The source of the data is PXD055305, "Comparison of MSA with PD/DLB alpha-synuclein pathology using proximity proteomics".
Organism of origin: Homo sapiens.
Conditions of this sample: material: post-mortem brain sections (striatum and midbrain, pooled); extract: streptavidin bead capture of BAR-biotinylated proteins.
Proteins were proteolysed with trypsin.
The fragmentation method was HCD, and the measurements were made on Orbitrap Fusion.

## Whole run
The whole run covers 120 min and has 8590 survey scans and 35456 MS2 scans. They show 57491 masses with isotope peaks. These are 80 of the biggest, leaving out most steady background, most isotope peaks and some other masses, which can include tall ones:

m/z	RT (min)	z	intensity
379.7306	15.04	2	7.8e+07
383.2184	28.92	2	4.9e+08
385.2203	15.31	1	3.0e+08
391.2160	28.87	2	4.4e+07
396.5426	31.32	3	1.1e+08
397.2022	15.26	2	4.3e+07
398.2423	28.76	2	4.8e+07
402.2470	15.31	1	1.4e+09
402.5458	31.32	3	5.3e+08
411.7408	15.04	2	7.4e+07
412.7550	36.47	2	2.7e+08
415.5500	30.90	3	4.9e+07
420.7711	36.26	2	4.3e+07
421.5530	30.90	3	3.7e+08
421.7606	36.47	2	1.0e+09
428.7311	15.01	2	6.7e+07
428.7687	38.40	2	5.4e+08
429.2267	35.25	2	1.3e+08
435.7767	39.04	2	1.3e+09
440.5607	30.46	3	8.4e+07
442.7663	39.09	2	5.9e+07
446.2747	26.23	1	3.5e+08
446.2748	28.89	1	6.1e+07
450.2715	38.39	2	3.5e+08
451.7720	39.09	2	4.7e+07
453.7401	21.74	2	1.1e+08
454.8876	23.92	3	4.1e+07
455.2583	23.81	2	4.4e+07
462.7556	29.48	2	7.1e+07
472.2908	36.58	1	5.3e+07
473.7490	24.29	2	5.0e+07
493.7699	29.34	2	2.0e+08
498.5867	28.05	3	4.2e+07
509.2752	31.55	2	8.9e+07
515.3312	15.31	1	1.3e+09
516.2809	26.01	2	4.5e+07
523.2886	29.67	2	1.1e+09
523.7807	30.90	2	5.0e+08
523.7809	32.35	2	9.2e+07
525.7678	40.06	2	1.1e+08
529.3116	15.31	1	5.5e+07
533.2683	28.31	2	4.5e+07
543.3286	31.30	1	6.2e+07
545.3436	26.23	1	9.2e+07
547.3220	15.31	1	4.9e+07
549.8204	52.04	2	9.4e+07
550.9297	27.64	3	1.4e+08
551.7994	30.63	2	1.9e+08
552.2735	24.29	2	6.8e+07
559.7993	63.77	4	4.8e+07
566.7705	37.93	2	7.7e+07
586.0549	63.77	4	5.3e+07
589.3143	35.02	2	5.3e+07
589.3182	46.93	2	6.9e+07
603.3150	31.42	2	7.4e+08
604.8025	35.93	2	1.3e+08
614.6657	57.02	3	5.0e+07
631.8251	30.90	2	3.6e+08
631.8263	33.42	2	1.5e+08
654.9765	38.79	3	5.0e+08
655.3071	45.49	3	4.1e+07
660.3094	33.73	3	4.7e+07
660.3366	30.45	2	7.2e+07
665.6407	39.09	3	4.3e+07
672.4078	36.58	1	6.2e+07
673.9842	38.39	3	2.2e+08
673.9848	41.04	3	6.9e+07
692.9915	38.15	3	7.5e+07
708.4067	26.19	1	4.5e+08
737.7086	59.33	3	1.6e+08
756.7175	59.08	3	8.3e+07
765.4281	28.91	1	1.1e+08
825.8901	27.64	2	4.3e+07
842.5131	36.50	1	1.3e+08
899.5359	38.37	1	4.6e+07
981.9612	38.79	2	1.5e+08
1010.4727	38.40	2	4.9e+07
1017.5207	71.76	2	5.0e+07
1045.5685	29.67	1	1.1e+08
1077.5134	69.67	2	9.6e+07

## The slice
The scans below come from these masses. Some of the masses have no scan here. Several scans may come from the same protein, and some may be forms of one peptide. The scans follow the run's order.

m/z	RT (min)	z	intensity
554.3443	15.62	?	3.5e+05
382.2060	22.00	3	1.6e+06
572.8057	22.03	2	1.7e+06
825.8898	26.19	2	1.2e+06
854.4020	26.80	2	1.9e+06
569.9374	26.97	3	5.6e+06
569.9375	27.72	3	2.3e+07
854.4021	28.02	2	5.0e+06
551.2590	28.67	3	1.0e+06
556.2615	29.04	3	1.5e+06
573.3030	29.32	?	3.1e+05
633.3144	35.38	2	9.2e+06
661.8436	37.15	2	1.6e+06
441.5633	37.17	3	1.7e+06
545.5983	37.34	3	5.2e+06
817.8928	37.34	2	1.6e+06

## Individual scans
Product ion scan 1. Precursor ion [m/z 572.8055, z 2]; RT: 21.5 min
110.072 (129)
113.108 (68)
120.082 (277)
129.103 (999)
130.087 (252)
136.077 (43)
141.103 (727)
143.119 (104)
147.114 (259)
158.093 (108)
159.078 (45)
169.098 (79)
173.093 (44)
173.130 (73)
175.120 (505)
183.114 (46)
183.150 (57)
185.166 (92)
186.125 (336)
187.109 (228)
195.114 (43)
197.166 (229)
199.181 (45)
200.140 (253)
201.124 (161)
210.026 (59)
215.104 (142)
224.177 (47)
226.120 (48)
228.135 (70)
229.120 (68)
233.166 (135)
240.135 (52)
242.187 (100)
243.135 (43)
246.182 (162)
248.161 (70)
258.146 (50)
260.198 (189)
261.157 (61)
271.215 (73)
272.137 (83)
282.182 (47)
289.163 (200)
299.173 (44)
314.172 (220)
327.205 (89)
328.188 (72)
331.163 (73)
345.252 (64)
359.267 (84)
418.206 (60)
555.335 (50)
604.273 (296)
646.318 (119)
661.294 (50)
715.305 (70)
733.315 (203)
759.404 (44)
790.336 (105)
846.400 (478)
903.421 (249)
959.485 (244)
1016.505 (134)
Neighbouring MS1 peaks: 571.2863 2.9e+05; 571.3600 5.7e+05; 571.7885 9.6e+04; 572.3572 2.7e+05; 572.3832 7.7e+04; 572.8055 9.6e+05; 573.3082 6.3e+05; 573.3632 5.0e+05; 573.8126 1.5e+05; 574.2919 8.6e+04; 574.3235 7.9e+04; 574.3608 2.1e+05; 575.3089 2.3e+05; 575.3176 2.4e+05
Identified fragments: 175.120 [y1] | 846.400 [y7] | 186.125 [b1] | 604.273 [y5] | 959.485 [y8] | 733.315 [y6] | 289.163 [y2] | 158.093 [y1-NH3] | 272.137 [y2-NH3] | 271.215 [a2] | 715.305 [y6-H2O] | 418.206 [y3] | 282.182 [b2-NH3]
Match: (cam)-KLLEGEENR (65%)

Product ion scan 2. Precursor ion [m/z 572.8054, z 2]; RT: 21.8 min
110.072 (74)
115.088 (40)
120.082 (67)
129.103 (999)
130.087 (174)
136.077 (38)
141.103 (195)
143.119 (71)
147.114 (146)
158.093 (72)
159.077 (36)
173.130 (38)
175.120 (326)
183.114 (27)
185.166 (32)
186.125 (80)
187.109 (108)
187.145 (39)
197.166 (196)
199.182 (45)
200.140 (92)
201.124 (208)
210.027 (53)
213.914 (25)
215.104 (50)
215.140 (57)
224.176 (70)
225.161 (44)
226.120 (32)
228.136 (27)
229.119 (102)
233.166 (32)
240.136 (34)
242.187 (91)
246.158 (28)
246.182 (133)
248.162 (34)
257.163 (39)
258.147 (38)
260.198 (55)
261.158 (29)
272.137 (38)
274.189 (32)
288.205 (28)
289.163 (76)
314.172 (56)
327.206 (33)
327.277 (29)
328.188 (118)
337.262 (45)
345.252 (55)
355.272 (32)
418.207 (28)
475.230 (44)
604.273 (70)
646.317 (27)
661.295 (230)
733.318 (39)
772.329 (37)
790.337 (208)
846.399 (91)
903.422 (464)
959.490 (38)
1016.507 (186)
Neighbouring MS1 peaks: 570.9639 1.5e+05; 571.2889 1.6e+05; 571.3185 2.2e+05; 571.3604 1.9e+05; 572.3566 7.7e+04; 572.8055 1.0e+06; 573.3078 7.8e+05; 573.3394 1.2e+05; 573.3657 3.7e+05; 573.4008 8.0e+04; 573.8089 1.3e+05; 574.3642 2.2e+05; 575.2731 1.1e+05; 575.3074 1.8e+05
Identified fragments: 903.422 [y7] | 175.120 [y1] | 661.295 [y5] | 790.337 [y6] | 1016.507 [y8] | 242.187 [b2] | 289.163 [y2] | 158.093 [y1-NH3] | 224.176 [b2-H2O] | 604.273 [y4] | 337.262 [b3-H2O] | 475.230 [y3] | 225.161 [b2-NH3] | 272.137 [y2-NH3] | 772.329 [y6-H2O] | 355.272 [b3] | 327.277 [a3]
Match: KLLEGEE(cam)NR (45%); alternatively KLLEGE(cam)ENR (25%)
Too few site-determining ions to place the modification firmly.

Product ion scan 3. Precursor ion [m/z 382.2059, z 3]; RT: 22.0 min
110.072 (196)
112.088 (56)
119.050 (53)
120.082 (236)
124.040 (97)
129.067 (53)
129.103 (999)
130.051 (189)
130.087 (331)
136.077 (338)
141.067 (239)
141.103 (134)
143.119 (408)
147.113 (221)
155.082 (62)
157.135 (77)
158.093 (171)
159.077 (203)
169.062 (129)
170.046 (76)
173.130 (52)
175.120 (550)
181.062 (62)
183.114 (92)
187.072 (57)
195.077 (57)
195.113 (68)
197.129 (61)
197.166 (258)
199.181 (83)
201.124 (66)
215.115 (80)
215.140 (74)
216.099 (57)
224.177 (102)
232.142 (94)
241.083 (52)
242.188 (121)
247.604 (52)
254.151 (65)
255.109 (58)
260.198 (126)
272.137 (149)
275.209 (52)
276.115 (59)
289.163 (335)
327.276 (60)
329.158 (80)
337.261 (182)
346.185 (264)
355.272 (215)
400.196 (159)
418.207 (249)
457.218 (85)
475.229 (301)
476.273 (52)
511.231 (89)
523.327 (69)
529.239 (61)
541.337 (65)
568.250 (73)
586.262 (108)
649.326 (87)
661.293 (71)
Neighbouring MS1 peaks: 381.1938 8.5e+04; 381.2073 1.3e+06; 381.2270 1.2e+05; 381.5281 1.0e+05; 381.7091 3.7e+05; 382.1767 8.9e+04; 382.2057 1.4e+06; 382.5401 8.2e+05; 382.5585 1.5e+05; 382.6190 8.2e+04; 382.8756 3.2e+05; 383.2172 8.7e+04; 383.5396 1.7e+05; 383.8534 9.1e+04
Identified fragments: 175.120 [y1] | 289.163 [y2] | 475.229 [y3] | 355.272 [b3] | 337.261 [b3-H2O] | 158.093 [y1-NH3] | 272.137 [y2-NH3] | 242.188 [b2] | 586.262 [y4-H2O] | 224.177 [b2-H2O] | 457.218 [y3-H2O] | 661.293 [y5] | 523.327 [b5-H2O] | 541.337 [b5] | 327.276 [a3] | 112.088 [imm R-NH3]
Match: KLLEGEE(cam)NR (30%); alternatively KLLEGE(cam)ENR (30%); alternatively KLLE(cam)GEENR (10%)
Too few site-determining ions to place the modification firmly.

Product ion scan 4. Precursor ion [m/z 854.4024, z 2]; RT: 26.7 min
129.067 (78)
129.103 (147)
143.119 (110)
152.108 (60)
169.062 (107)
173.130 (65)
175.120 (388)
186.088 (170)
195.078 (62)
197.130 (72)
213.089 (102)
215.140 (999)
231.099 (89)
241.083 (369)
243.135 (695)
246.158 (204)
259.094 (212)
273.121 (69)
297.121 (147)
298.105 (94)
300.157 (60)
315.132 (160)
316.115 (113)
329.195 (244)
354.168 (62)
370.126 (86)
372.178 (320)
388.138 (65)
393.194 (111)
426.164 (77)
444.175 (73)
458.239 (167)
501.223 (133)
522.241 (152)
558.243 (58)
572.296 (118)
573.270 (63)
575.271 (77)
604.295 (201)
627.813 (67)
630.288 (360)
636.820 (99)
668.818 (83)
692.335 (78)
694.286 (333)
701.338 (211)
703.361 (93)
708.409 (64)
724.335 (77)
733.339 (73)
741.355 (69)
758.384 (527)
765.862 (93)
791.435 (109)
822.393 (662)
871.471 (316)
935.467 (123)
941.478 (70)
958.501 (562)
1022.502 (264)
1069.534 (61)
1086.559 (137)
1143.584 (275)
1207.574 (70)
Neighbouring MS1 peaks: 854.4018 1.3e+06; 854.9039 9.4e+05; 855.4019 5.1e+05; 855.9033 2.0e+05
Identified fragments: 215.140 [a2] | 243.135 [b2] | 958.501 [y8-CH4SO] | 758.384 [y6-CH4SO] | 175.120 [y1] | 241.083 [int EE-H2O] | 630.288 [y5-CH4SO] | 694.286 [y5] | 372.178 [b3] | 871.471 [y7-CH4SO] | 1143.584 [y10-CH4SO] | 1022.502 [y8] | 329.195 [y3-CH4SO] | 259.094 [int EE] | 701.338 [y12-CH4SO++] | 246.158 [y2] | 604.295 [y10++] | 186.088 [int GQ] | 458.239 [y4-CH4SO] | 315.132 [int EGQ] | 522.241 [y4] | 297.121 [int EGQ-H2O] | 1086.559 [y9-CH4SO] | 501.223 [b4] | 935.467 [y7] | 572.296 [y10-CH4SO++] | 316.115 [int EEG] | 393.194 [y3] | 636.820 [y11-CH4SO++] | 298.105 [int EEG-H2O] | 231.099 [int EE-CO] | 370.126 [int EEE-H2O] | 668.818 [y11++] | 724.335 [y12-H2O++] | 733.339 [y12++] | 444.175 [int EEGQ] | 1207.574 [y10] | 273.121 [int GQS] | 388.138 [int EEE] | 354.168 [b3-H2O] | 558.243 [b5]
Match: LEEEGQSLKD(cam)EM(ox)AR (70%)

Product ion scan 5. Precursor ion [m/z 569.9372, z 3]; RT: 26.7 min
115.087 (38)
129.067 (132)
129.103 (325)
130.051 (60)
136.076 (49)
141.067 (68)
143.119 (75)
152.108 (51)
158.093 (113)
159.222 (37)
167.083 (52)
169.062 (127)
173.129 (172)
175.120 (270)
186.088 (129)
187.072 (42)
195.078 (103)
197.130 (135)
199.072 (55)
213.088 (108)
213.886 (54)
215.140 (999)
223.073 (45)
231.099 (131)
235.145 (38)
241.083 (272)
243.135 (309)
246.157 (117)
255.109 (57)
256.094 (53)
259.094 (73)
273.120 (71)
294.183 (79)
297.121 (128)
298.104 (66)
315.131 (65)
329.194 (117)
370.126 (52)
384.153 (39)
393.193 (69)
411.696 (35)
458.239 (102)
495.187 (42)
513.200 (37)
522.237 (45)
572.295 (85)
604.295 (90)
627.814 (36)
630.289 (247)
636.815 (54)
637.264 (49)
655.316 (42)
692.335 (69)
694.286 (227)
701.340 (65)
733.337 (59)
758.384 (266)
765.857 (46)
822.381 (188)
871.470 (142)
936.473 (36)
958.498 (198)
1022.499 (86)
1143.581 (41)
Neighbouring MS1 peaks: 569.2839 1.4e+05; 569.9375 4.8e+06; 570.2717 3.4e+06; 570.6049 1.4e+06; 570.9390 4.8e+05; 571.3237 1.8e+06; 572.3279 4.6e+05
Identified fragments: 215.140 [a2] | 243.135 [b2] | 175.120 [y1] | 758.384 [y6-CH4SO] | 630.289 [y5-CH4SO] | 694.286 [y5] | 958.498 [y8-CH4SO] | 822.381 [y6] | 871.470 [y7-CH4SO] | 297.121 [int EGQ-H2O] | 246.157 [y2] | 329.194 [y3-CH4SO] | 158.093 [y1-NH3] | 458.239 [y4-CH4SO] | 604.295 [y10++] | 1022.499 [y8] | 572.295 [y10-CH4SO++] | 273.120 [int GQS] | 393.193 [y3] | 315.131 [int EGQ] | 701.340 [y12-CH4SO++] | 733.337 [y12++] | 255.109 [int GQS-H2O] | 522.237 [y4] | 1143.581 [y10-CH4SO] | 411.696 [y6++]
Match: LEEEGQSLKD(cam)EM(ox)AR (70%)

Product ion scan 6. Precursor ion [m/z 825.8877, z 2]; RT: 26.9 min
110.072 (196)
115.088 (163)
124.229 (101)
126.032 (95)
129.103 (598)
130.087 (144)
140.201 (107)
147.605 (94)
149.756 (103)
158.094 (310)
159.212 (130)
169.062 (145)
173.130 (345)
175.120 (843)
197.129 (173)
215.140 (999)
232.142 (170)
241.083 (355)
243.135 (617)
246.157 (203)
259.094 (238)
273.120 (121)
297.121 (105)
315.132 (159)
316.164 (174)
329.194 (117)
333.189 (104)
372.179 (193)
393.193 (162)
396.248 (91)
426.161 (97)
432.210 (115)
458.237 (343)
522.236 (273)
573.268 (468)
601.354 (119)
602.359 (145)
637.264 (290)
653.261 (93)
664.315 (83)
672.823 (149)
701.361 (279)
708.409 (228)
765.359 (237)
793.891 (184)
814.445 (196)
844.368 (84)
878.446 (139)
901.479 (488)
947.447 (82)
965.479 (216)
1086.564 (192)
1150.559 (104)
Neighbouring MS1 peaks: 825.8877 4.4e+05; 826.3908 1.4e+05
Identified fragments: 215.140 [a2] | 175.120 [y1] | 243.135 [b2] | 901.479 [y8-CH4SO] | 573.268 [y5-CH4SO] | 458.237 [y4-CH4SO] | 158.094 [y1-NH3] | 637.264 [y5] | 701.361 [y6-CH4SO] | 522.236 [y4] | 765.359 [y6] | 965.479 [y8] | 246.157 [y2] | 814.445 [y7-CH4SO] | 372.179 [b3] | 1086.564 [y10-CH4SO] | 793.891 [parent-CH4SO++] | 393.193 [y3] | 315.132 [int EGQ] | 878.446 [y7] | 273.120 [int GQS] | 329.194 [y3-CH4SO] | 297.121 [int EGQ-H2O] | 1150.559 [y10]
Match: LEEEGQSLKDEM(ox)AR (90%)

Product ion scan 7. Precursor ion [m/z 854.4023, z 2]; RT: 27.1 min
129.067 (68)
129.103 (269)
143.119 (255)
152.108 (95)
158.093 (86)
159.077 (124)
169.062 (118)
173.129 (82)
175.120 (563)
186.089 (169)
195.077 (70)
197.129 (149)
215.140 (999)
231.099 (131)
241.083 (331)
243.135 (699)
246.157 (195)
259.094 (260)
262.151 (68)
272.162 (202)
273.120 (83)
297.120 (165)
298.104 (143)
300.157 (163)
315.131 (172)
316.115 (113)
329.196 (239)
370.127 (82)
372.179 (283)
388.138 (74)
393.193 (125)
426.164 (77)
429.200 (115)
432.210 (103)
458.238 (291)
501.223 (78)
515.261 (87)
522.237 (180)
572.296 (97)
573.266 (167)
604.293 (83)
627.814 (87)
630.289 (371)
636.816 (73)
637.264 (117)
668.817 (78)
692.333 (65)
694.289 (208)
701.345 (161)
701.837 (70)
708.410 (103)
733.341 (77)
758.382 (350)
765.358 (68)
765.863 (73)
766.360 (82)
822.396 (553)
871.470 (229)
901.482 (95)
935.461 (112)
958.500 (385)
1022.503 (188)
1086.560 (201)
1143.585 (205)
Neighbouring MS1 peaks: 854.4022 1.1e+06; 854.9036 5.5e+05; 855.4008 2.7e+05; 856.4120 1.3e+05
Relative to scan 6, this peptide measures about 57.03 Da heavier. Shared peaks include that scan's b2, b3, y1, y2, y3 and y4. Moved by the same mass: scan 6's y5 to 694.289, y7 to 935.461, y8 to 1022.503.
Identified fragments: 215.140 [a2] | 243.135 [b2] | 175.120 [y1] | 958.500 [y8-CH4SO] | 630.289 [y5-CH4SO] | 758.382 [y6-CH4SO] | 458.238 [y4-CH4SO] | 372.179 [b3] | 329.196 [y3-CH4SO] | 871.470 [y7-CH4SO] | 694.289 [y5] | 1143.585 [y10-CH4SO] | 1086.560 [y9-CH4SO] | 246.157 [y2] | 1022.503 [y8] | 522.237 [y4] | 315.131 [int EGQ] | 297.120 [int EGQ-H2O] | 298.104 [int EEG-H2O] | 393.193 [y3] | 316.115 [int EEG] | 935.461 [y7] | 572.296 [y10-CH4SO++] | 158.093 [y1-NH3] | 273.120 [int GQS] | 604.293 [y10++] | 370.127 [int EEE-H2O] | 501.223 [b4] | 668.817 [y11++] | 733.341 [y12++] | 388.138 [int EEE] | 636.816 [y11-CH4SO++]
Match: LEEEGQSLKD(cam)EM(ox)AR (65%); alternatively LEEEGQSLK(cam)DEM(ox)AR (5%)
Too few site-determining ions to place the modification firmly.

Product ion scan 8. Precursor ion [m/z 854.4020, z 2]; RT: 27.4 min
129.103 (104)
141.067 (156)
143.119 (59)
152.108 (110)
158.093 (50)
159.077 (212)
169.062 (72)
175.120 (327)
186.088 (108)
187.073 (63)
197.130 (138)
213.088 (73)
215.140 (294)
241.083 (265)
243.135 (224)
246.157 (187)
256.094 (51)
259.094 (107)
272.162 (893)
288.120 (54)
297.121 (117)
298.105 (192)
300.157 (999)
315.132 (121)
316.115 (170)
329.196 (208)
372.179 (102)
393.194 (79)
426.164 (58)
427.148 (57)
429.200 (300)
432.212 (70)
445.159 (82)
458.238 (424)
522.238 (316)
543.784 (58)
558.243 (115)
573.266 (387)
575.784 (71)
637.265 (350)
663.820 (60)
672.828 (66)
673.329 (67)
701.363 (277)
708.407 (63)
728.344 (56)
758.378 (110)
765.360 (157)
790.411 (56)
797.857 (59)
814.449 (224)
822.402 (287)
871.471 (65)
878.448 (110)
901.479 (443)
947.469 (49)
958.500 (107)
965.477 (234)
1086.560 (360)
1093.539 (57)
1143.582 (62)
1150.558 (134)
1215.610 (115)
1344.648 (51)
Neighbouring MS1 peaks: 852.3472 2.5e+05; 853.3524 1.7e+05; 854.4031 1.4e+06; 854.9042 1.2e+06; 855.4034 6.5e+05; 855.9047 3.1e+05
Identified fragments: 300.157 [b2] | 272.162 [a2] | 901.479 [y8-CH4SO] | 458.238 [y4-CH4SO] | 573.266 [y5-CH4SO] | 1086.560 [y10-CH4SO] | 637.265 [y5] | 175.120 [y1] | 522.238 [y4] | 429.200 [b3] | 822.402 [parent-CH4SO++] | 701.363 [y6-CH4SO] | 241.083 [int EE-H2O] | 965.477 [y8] | 814.449 [y7-CH4SO] | 159.077 [int EG-CO] | 329.196 [y3-CH4SO] | 298.105 [int E(cam)E-H2O] | 246.157 [y2] | 316.115 [int E(cam)E] | 765.360 [y6] | 1150.558 [y10] | 315.132 [int EGQ] | 297.121 [int EGQ-H2O] | 558.243 [b4] | 1215.610 [y11-CH4SO] | 878.448 [y7] | 186.088 [int GQ] | 259.094 [int EE] | 445.159 [int E(cam)EE] | 393.194 [y3] | 169.062 [int EG-H2O] | 575.784 [y10++] | 187.073 [int EG] | 797.857 [y13++] | 543.784 [y10-CH4SO++] | 1093.539 [y9] | 427.148 [int E(cam)EE-H2O] | 288.120 [int E(cam)E-CO] | 1344.648 [y12-CH4SO] | 158.093 [y1-NH3] | 947.469 [y8-H2O]
Match: LE(cam)EEGQSLKDEM(ox)AR (40%); alternatively LEE(cam)EGQSLKDEM(ox)AR (15%); alternatively (cam)-LEEEGQSLKDEM(ox)AR (5%); alternatively LEEE(cam)GQSLKDEM(ox)AR (5%)
Too few site-determining ions to place the modification firmly.

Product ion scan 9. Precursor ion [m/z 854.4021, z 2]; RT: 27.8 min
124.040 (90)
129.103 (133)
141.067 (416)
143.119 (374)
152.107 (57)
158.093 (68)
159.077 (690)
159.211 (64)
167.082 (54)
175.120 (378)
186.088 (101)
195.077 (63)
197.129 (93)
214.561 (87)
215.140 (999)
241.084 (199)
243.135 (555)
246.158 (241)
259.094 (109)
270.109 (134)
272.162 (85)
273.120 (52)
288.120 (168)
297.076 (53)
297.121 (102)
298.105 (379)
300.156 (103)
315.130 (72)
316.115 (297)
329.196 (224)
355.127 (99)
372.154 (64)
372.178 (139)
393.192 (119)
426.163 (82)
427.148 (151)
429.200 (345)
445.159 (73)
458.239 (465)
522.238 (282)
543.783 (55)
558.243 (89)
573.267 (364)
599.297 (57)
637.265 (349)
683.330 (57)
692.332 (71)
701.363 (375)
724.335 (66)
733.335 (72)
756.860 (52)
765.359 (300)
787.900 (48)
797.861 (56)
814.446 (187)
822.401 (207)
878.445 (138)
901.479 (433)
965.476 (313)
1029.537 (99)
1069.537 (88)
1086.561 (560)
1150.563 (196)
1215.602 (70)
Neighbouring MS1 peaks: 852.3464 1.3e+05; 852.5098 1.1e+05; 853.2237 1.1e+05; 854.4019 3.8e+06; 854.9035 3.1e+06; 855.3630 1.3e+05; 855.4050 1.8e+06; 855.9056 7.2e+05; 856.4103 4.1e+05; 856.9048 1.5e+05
Identified fragments: 215.140 [a2] | 1086.561 [y10-CH4SO] | 243.135 [b2] | 458.239 [y4-CH4SO] | 901.479 [y8-CH4SO] | 175.120 [y1] | 701.363 [y6-CH4SO] | 573.267 [y5-CH4SO] | 637.265 [y5] | 429.200 [b3] | 965.476 [y8] | 765.359 [y6] | 522.238 [y4] | 246.158 [y2] | 329.196 [y3-CH4SO] | 822.401 [parent-CH4SO++] | 1150.563 [y10] | 814.446 [y7-CH4SO] | 427.148 [int EE(cam)E-H2O] | 878.445 [y7] | 393.192 [y3] | 297.121 [int EGQ-H2O] | 1029.537 [y9-CH4SO] | 558.243 [b4] | 445.159 [int EE(cam)E] | 733.335 [y12++] | 315.130 [int EGQ] | 1215.602 [y11-CH4SO] | 158.093 [y1-NH3] | 724.335 [y12-H2O++] | 797.861 [y13++] | 273.120 [int GQS]
Match: LEE(cam)EGQSLKDEM(ox)AR (40%); alternatively LEEE(cam)GQSLKDEM(ox)AR (35%)
Too few site-determining ions to place the modification firmly.

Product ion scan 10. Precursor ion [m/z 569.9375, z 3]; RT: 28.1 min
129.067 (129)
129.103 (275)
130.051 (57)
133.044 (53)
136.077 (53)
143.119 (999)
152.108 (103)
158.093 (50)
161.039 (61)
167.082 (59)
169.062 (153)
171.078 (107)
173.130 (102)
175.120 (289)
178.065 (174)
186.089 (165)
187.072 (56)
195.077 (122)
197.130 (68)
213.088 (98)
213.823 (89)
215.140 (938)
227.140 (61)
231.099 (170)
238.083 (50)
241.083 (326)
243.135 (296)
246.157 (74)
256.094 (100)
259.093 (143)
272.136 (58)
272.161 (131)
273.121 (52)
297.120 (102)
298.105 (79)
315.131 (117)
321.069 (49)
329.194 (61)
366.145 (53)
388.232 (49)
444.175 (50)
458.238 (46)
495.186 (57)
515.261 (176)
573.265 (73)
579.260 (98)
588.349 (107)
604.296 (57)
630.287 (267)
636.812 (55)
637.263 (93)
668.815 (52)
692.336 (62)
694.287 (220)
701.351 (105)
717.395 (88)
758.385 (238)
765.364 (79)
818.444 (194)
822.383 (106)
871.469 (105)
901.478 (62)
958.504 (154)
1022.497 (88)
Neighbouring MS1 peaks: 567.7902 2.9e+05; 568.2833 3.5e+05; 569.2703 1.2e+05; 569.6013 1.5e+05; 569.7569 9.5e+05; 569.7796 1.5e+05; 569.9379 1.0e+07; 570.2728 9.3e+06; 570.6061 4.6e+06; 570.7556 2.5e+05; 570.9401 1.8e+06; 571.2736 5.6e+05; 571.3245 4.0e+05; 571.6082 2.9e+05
Against scan 6, this peptide measures about 57.03 Da heavier. The peaks in common include scan 6's b2, y1 and y2. Moved by the same mass: that scan's y4 to 579.260, y5 to 694.287, y6 to 822.383, y8 to 1022.497.
Identified fragments: 215.140 [a2] | 243.135 [b2] | 175.120 [y1] | 630.287 [y5-CH4SO] | 758.385 [y6-CH4SO] | 694.287 [y5] | 515.261 [y4-CH4SO] | 958.504 [y8-CH4SO] | 315.131 [int EGQ] | 822.383 [y6] | 871.469 [y7-CH4SO] | 297.120 [int EGQ-H2O] | 579.260 [y4] | 1022.497 [y8] | 246.157 [y2] | 329.194 [y3-CH4SO] | 604.296 [y10++] | 636.812 [y11-CH4SO++] | 668.815 [y11++] | 273.121 [int GQS] | 158.093 [y1-NH3] | 444.175 [int EEGQ]
Match: LEEEGQSLKDE(cam)M(ox)AR (70%); alternatively LEEEGQSLKD(cam)EM(ox)AR (5%)
Too few site-determining ions to place the modification firmly.

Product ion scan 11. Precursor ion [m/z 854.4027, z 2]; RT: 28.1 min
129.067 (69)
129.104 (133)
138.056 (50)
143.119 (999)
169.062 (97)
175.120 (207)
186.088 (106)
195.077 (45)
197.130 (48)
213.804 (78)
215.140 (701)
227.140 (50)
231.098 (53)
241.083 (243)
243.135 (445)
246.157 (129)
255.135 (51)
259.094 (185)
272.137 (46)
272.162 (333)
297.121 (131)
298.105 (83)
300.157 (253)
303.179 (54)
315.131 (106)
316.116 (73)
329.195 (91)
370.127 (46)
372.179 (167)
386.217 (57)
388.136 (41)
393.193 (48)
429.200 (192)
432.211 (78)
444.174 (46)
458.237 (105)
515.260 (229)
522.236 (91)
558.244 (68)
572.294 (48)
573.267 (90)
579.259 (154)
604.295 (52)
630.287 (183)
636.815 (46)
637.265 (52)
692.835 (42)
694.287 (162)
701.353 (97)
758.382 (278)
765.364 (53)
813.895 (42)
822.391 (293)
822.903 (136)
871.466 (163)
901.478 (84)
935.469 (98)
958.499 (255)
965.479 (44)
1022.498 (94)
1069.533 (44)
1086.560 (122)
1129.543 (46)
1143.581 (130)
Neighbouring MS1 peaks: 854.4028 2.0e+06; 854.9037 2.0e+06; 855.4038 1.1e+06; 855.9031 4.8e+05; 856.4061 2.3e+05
Relative to scan 6, the neutral mass is about 57.03 Da heavier. The peaks in common include that scan's b2, b3, y1, y2 and y3. Moved by the same mass: that scan's y4 to 579.259, y5 to 694.287, y6 to 822.391, y7 to 935.469, y8 to 1022.498.
Identified fragments: 215.140 [a2] | 243.135 [b2] | 822.391 [y6] | 758.382 [y6-CH4SO] | 958.499 [y8-CH4SO] | 515.260 [y4-CH4SO] | 175.120 [y1] | 630.287 [y5-CH4SO] | 372.179 [b3] | 871.466 [y7-CH4SO] | 694.287 [y5] | 579.259 [y4] | 297.121 [int EGQ-H2O] | 1143.581 [y10-CH4SO] | 246.157 [y2] | 1086.560 [y9-CH4SO] | 315.131 [int EGQ] | 935.469 [y7] | 1022.498 [y8] | 329.195 [y3-CH4SO] | 298.105 [int EEG-H2O] | 316.116 [int EEG] | 558.244 [b5] | 604.295 [y10++] | 572.294 [y10-CH4SO++] | 393.193 [y3] | 444.174 [int EEGQ] | 1129.543 [b10] | 370.127 [int EEE-H2O] | 388.136 [int EEE]
Match: LEEEGQSLKDE(cam)M(ox)AR (65%); alternatively LEEEGQSLKD(cam)EM(ox)AR (5%)
Too few site-determining ions to place the modification firmly.

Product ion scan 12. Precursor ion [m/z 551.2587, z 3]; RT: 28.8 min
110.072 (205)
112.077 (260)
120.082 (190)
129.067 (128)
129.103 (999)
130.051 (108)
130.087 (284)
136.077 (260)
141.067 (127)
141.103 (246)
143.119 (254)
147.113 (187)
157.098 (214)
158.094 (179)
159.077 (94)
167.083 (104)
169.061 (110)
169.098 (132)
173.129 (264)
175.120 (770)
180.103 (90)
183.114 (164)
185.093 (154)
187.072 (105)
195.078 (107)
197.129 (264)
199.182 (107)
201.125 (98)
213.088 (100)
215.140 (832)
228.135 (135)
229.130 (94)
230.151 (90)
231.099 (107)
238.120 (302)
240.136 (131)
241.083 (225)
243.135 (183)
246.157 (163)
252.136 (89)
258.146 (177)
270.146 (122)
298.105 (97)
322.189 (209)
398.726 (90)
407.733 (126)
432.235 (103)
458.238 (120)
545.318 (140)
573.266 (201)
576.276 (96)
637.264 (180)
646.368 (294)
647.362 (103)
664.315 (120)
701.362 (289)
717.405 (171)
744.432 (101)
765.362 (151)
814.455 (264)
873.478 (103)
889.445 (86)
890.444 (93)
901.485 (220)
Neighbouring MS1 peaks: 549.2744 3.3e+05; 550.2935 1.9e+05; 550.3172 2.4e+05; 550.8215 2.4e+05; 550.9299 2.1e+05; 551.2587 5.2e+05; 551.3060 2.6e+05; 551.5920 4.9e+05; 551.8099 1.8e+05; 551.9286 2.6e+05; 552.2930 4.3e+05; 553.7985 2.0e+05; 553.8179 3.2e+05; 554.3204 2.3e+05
Against scan 6, the neutral mass is about 0.99 Da heavier. Shared peaks include that scan's b2, y1, y2, y5 and y6.
Identified fragments: 215.140 [a2] | 175.120 [y1] | 701.362 [y6-CH4SO] | 901.485 [y8-CH4SO] | 573.266 [y5-CH4SO] | 243.135 [b2] | 637.264 [y5] | 158.094 [y1-NH3] | 246.157 [y2] | 765.362 [y6] | 458.238 [y4-CH4SO] | 576.276 [y10++] | 229.130 [y2-NH3]
Match: LEEEGQ(deam)SLKDEM(ox)AR (75%)

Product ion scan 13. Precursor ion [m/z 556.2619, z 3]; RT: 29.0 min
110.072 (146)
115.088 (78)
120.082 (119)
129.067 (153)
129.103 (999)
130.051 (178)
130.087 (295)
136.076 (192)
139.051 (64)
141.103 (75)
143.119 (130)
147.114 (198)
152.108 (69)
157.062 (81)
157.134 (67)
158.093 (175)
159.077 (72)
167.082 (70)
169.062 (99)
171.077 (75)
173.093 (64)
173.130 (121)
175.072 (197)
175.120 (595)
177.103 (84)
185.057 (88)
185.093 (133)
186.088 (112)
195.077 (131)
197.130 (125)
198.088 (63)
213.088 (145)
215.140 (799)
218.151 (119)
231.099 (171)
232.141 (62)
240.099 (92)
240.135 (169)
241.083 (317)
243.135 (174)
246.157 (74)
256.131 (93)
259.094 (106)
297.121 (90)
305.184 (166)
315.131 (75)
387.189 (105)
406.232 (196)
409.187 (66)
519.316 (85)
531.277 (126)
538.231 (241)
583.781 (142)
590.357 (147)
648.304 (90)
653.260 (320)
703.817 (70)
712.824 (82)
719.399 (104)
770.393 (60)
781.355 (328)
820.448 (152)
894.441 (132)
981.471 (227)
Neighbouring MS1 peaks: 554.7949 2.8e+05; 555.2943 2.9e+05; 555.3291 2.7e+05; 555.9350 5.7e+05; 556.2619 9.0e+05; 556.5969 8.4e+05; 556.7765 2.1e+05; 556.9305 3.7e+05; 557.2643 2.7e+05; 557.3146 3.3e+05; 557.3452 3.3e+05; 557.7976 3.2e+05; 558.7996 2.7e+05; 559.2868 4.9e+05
Against scan 6, this peptide measures about 16.00 Da heavier. Recurring here: that scan's b2, y1 and y2. Moved by the same mass: scan 6's y3 to 409.187, y4 to 538.231, y5 to 653.260, y6 to 781.355, y7 to 894.441.
Identified fragments: 215.140 [a2] | 175.120 [y1] | 781.355 [y6] | 653.260 [y5] | 538.231 [y4] | 981.471 [y8] | 158.093 [y1-NH3] | 243.135 [b2] | 583.781 [y10++] | 894.441 [y7] | 648.304 [y11++] | 297.121 [int EGQ-H2O] | 712.824 [y12++] | 315.131 [int EGQ] | 246.157 [y2] | 703.817 [y12-H2O++] | 409.187 [y3]
Match: LEEEGQSLKDEM(diox)AR (90%)

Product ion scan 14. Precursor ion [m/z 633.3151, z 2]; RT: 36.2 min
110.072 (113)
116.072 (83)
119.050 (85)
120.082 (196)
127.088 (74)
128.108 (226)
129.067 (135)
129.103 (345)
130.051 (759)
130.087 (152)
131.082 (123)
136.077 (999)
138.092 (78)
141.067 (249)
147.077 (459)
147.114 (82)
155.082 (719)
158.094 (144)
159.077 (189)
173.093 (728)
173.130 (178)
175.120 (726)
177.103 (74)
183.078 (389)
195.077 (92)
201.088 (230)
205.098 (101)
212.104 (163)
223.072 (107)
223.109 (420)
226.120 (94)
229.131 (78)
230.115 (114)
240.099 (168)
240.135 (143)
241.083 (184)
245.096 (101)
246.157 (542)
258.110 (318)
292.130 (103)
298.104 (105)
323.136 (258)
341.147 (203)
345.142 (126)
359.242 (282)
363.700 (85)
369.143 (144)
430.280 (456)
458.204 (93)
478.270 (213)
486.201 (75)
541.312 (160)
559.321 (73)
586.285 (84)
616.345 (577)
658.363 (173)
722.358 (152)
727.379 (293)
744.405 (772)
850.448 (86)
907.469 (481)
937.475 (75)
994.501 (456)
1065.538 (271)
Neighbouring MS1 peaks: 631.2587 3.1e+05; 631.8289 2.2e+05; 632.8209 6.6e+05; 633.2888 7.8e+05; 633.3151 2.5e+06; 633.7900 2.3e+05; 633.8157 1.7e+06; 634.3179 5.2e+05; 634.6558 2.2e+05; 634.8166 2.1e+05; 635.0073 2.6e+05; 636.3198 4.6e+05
Identified fragments: 136.077 [imm Y] | 744.405 [y6] | 173.093 [a2] | 175.120 [y1] | 616.345 [y5] | 246.157 [y2] | 907.469 [y7] | 994.501 [y8] | 430.280 [y4] | 183.078 [b2-H2O] | 258.110 [int E(cam)A] | 727.379 [y6-NH3] | 359.242 [y3] | 1065.538 [y9] | 141.067 [int AS-H2O] | 201.088 [b2] | 341.147 [b4-H2O] | 159.077 [int AS] | 240.099 [int E(cam)A-H2O] | 212.104 [int AAS-H2O] | 158.094 [y1-NH3] | 131.082 [int AS-CO] | 230.115 [int AAS] | 292.130 [int YQ] | 363.700 [y6-H2O++] | 229.131 [y2-NH3]
Match: EAASYQE(cam)ALAR (75%)

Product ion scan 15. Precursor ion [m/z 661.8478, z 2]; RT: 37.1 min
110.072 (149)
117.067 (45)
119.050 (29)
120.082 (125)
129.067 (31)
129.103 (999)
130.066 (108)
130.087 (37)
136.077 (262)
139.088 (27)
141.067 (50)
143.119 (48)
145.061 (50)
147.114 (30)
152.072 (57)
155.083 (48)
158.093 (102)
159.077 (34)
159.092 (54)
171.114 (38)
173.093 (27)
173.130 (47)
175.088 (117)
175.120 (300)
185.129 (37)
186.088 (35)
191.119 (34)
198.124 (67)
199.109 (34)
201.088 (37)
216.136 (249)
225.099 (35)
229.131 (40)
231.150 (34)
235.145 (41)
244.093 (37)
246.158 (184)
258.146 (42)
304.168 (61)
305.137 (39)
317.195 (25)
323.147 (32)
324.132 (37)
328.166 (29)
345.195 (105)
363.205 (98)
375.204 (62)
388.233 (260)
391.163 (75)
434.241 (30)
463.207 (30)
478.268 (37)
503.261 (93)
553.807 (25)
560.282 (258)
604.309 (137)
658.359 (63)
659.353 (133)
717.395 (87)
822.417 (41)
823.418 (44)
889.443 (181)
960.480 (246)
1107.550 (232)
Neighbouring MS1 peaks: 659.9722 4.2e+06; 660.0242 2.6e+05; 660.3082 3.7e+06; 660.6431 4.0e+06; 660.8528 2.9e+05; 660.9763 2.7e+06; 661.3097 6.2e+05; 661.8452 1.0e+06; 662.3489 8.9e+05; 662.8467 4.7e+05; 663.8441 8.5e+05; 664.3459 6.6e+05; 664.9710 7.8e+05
Identified fragments: 175.120 [y1] | 388.233 [y4] | 216.136 [b2] | 960.480 [y9] | 1107.550 [y10] | 246.158 [y2] | 889.443 [y8] | 604.309 [y6] | 120.082 [imm F] | 345.195 [b3-H2O] | 158.093 [y1-NH3] | 363.205 [b3] | 503.261 [y5] | 717.395 [y7] | 391.163 [int FAD(cam)] | 198.124 [b2-H2O] | 229.131 [y2-NH3] | 244.093 [int AD(cam)] | 199.109 [b2-NH3] | 434.241 [b4] | 317.195 [y3]
Match: SKFAD(cam)LTDAAAR (90%)

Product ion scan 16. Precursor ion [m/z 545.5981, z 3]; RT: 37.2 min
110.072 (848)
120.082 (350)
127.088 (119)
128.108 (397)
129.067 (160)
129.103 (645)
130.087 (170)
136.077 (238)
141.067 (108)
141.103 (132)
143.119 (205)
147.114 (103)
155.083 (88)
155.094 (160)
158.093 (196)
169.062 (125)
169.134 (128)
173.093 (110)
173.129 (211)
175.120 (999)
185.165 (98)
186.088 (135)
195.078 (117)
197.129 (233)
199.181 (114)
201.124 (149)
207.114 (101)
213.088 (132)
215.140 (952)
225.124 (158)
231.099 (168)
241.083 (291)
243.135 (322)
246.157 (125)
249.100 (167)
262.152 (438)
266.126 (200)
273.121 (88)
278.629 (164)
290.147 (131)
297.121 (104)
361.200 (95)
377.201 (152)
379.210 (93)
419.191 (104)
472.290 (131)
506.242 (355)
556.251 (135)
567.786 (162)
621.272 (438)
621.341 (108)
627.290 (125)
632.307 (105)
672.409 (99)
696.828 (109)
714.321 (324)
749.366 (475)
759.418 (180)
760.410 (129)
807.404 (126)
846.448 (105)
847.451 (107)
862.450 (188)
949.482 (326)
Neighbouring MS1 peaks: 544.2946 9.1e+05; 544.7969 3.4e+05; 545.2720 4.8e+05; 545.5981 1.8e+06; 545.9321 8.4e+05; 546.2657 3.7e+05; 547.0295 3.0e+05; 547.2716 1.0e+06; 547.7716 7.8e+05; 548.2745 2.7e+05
Relative to scan 6, this peptide measures about 15.99 Da lighter. The peaks in common include that scan's b2, y1 and y2. Shifted by that mass: that scan's y3 to 377.201, y4 to 506.242, y5 to 621.272, y6 to 749.366, y7 to 862.450.
Identified fragments: 175.120 [y1] | 215.140 [a2] | 749.366 [y6] | 621.272 [y5] | 506.242 [y4] | 949.482 [y8] | 243.135 [b2] | 158.093 [y1-NH3] | 862.450 [y7] | 567.786 [y10++] | 225.124 [b2-H2O] | 377.201 [y3] | 246.157 [y2] | 696.828 [y12++] | 632.307 [y11++] | 273.121 [int GQS]
Match: LEEEGQSLKDEMAR (99%)

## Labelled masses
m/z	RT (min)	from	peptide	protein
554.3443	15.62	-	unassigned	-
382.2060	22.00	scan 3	KLLEGEE(cam)NR (only a guess)	GFAP, if the peptide is right
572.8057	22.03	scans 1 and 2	(cam)-KLLEGEENR (uncertain)	GFAP, if the peptide is right
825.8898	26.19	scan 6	LEEEGQSLKDEM(ox)AR	GFAP
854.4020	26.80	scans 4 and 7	LEEEGQSLKD(cam)EM(ox)AR (uncertain)	GFAP, if the peptide is right
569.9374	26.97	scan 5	LEEEGQSLKD(cam)EM(ox)AR (uncertain)	GFAP, if the peptide is right
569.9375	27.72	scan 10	LEEEGQSLKDE(cam)M(ox)AR (uncertain)	GFAP, if the peptide is right
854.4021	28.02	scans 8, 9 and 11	LEEEGQSLKDE(cam)M(ox)AR (uncertain)	GFAP, if the peptide is right
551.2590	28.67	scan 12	LEEEGQ(deam)SLKDEM(ox)AR (uncertain)	GFAP, if the peptide is right
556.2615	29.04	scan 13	LEEEGQSLKDEM(diox)AR	GFAP
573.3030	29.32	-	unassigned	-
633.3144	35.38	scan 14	EAASYQE(cam)ALAR (uncertain)	GFAP, if the peptide is right
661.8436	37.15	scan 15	SKFAD(cam)LTDAAAR	GFAP
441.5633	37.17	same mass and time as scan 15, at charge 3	SKFAD(cam)LTDAAAR	GFAP
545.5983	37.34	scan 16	LEEEGQSLKDEMAR	GFAP
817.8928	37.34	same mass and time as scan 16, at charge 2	LEEEGQSLKDEMAR	GFAP

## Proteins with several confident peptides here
- Scans 6, 13, 15 and 16: 2 peptides of Glial fibrillary acidic protein (GFAP, P14136). These scans cover residues 259-270 and 331-344 of its 432 residues. Scans 1, 2, 3, 4, 5, 7, 8, 9, 10, 11, 12 and 14 may belong here too.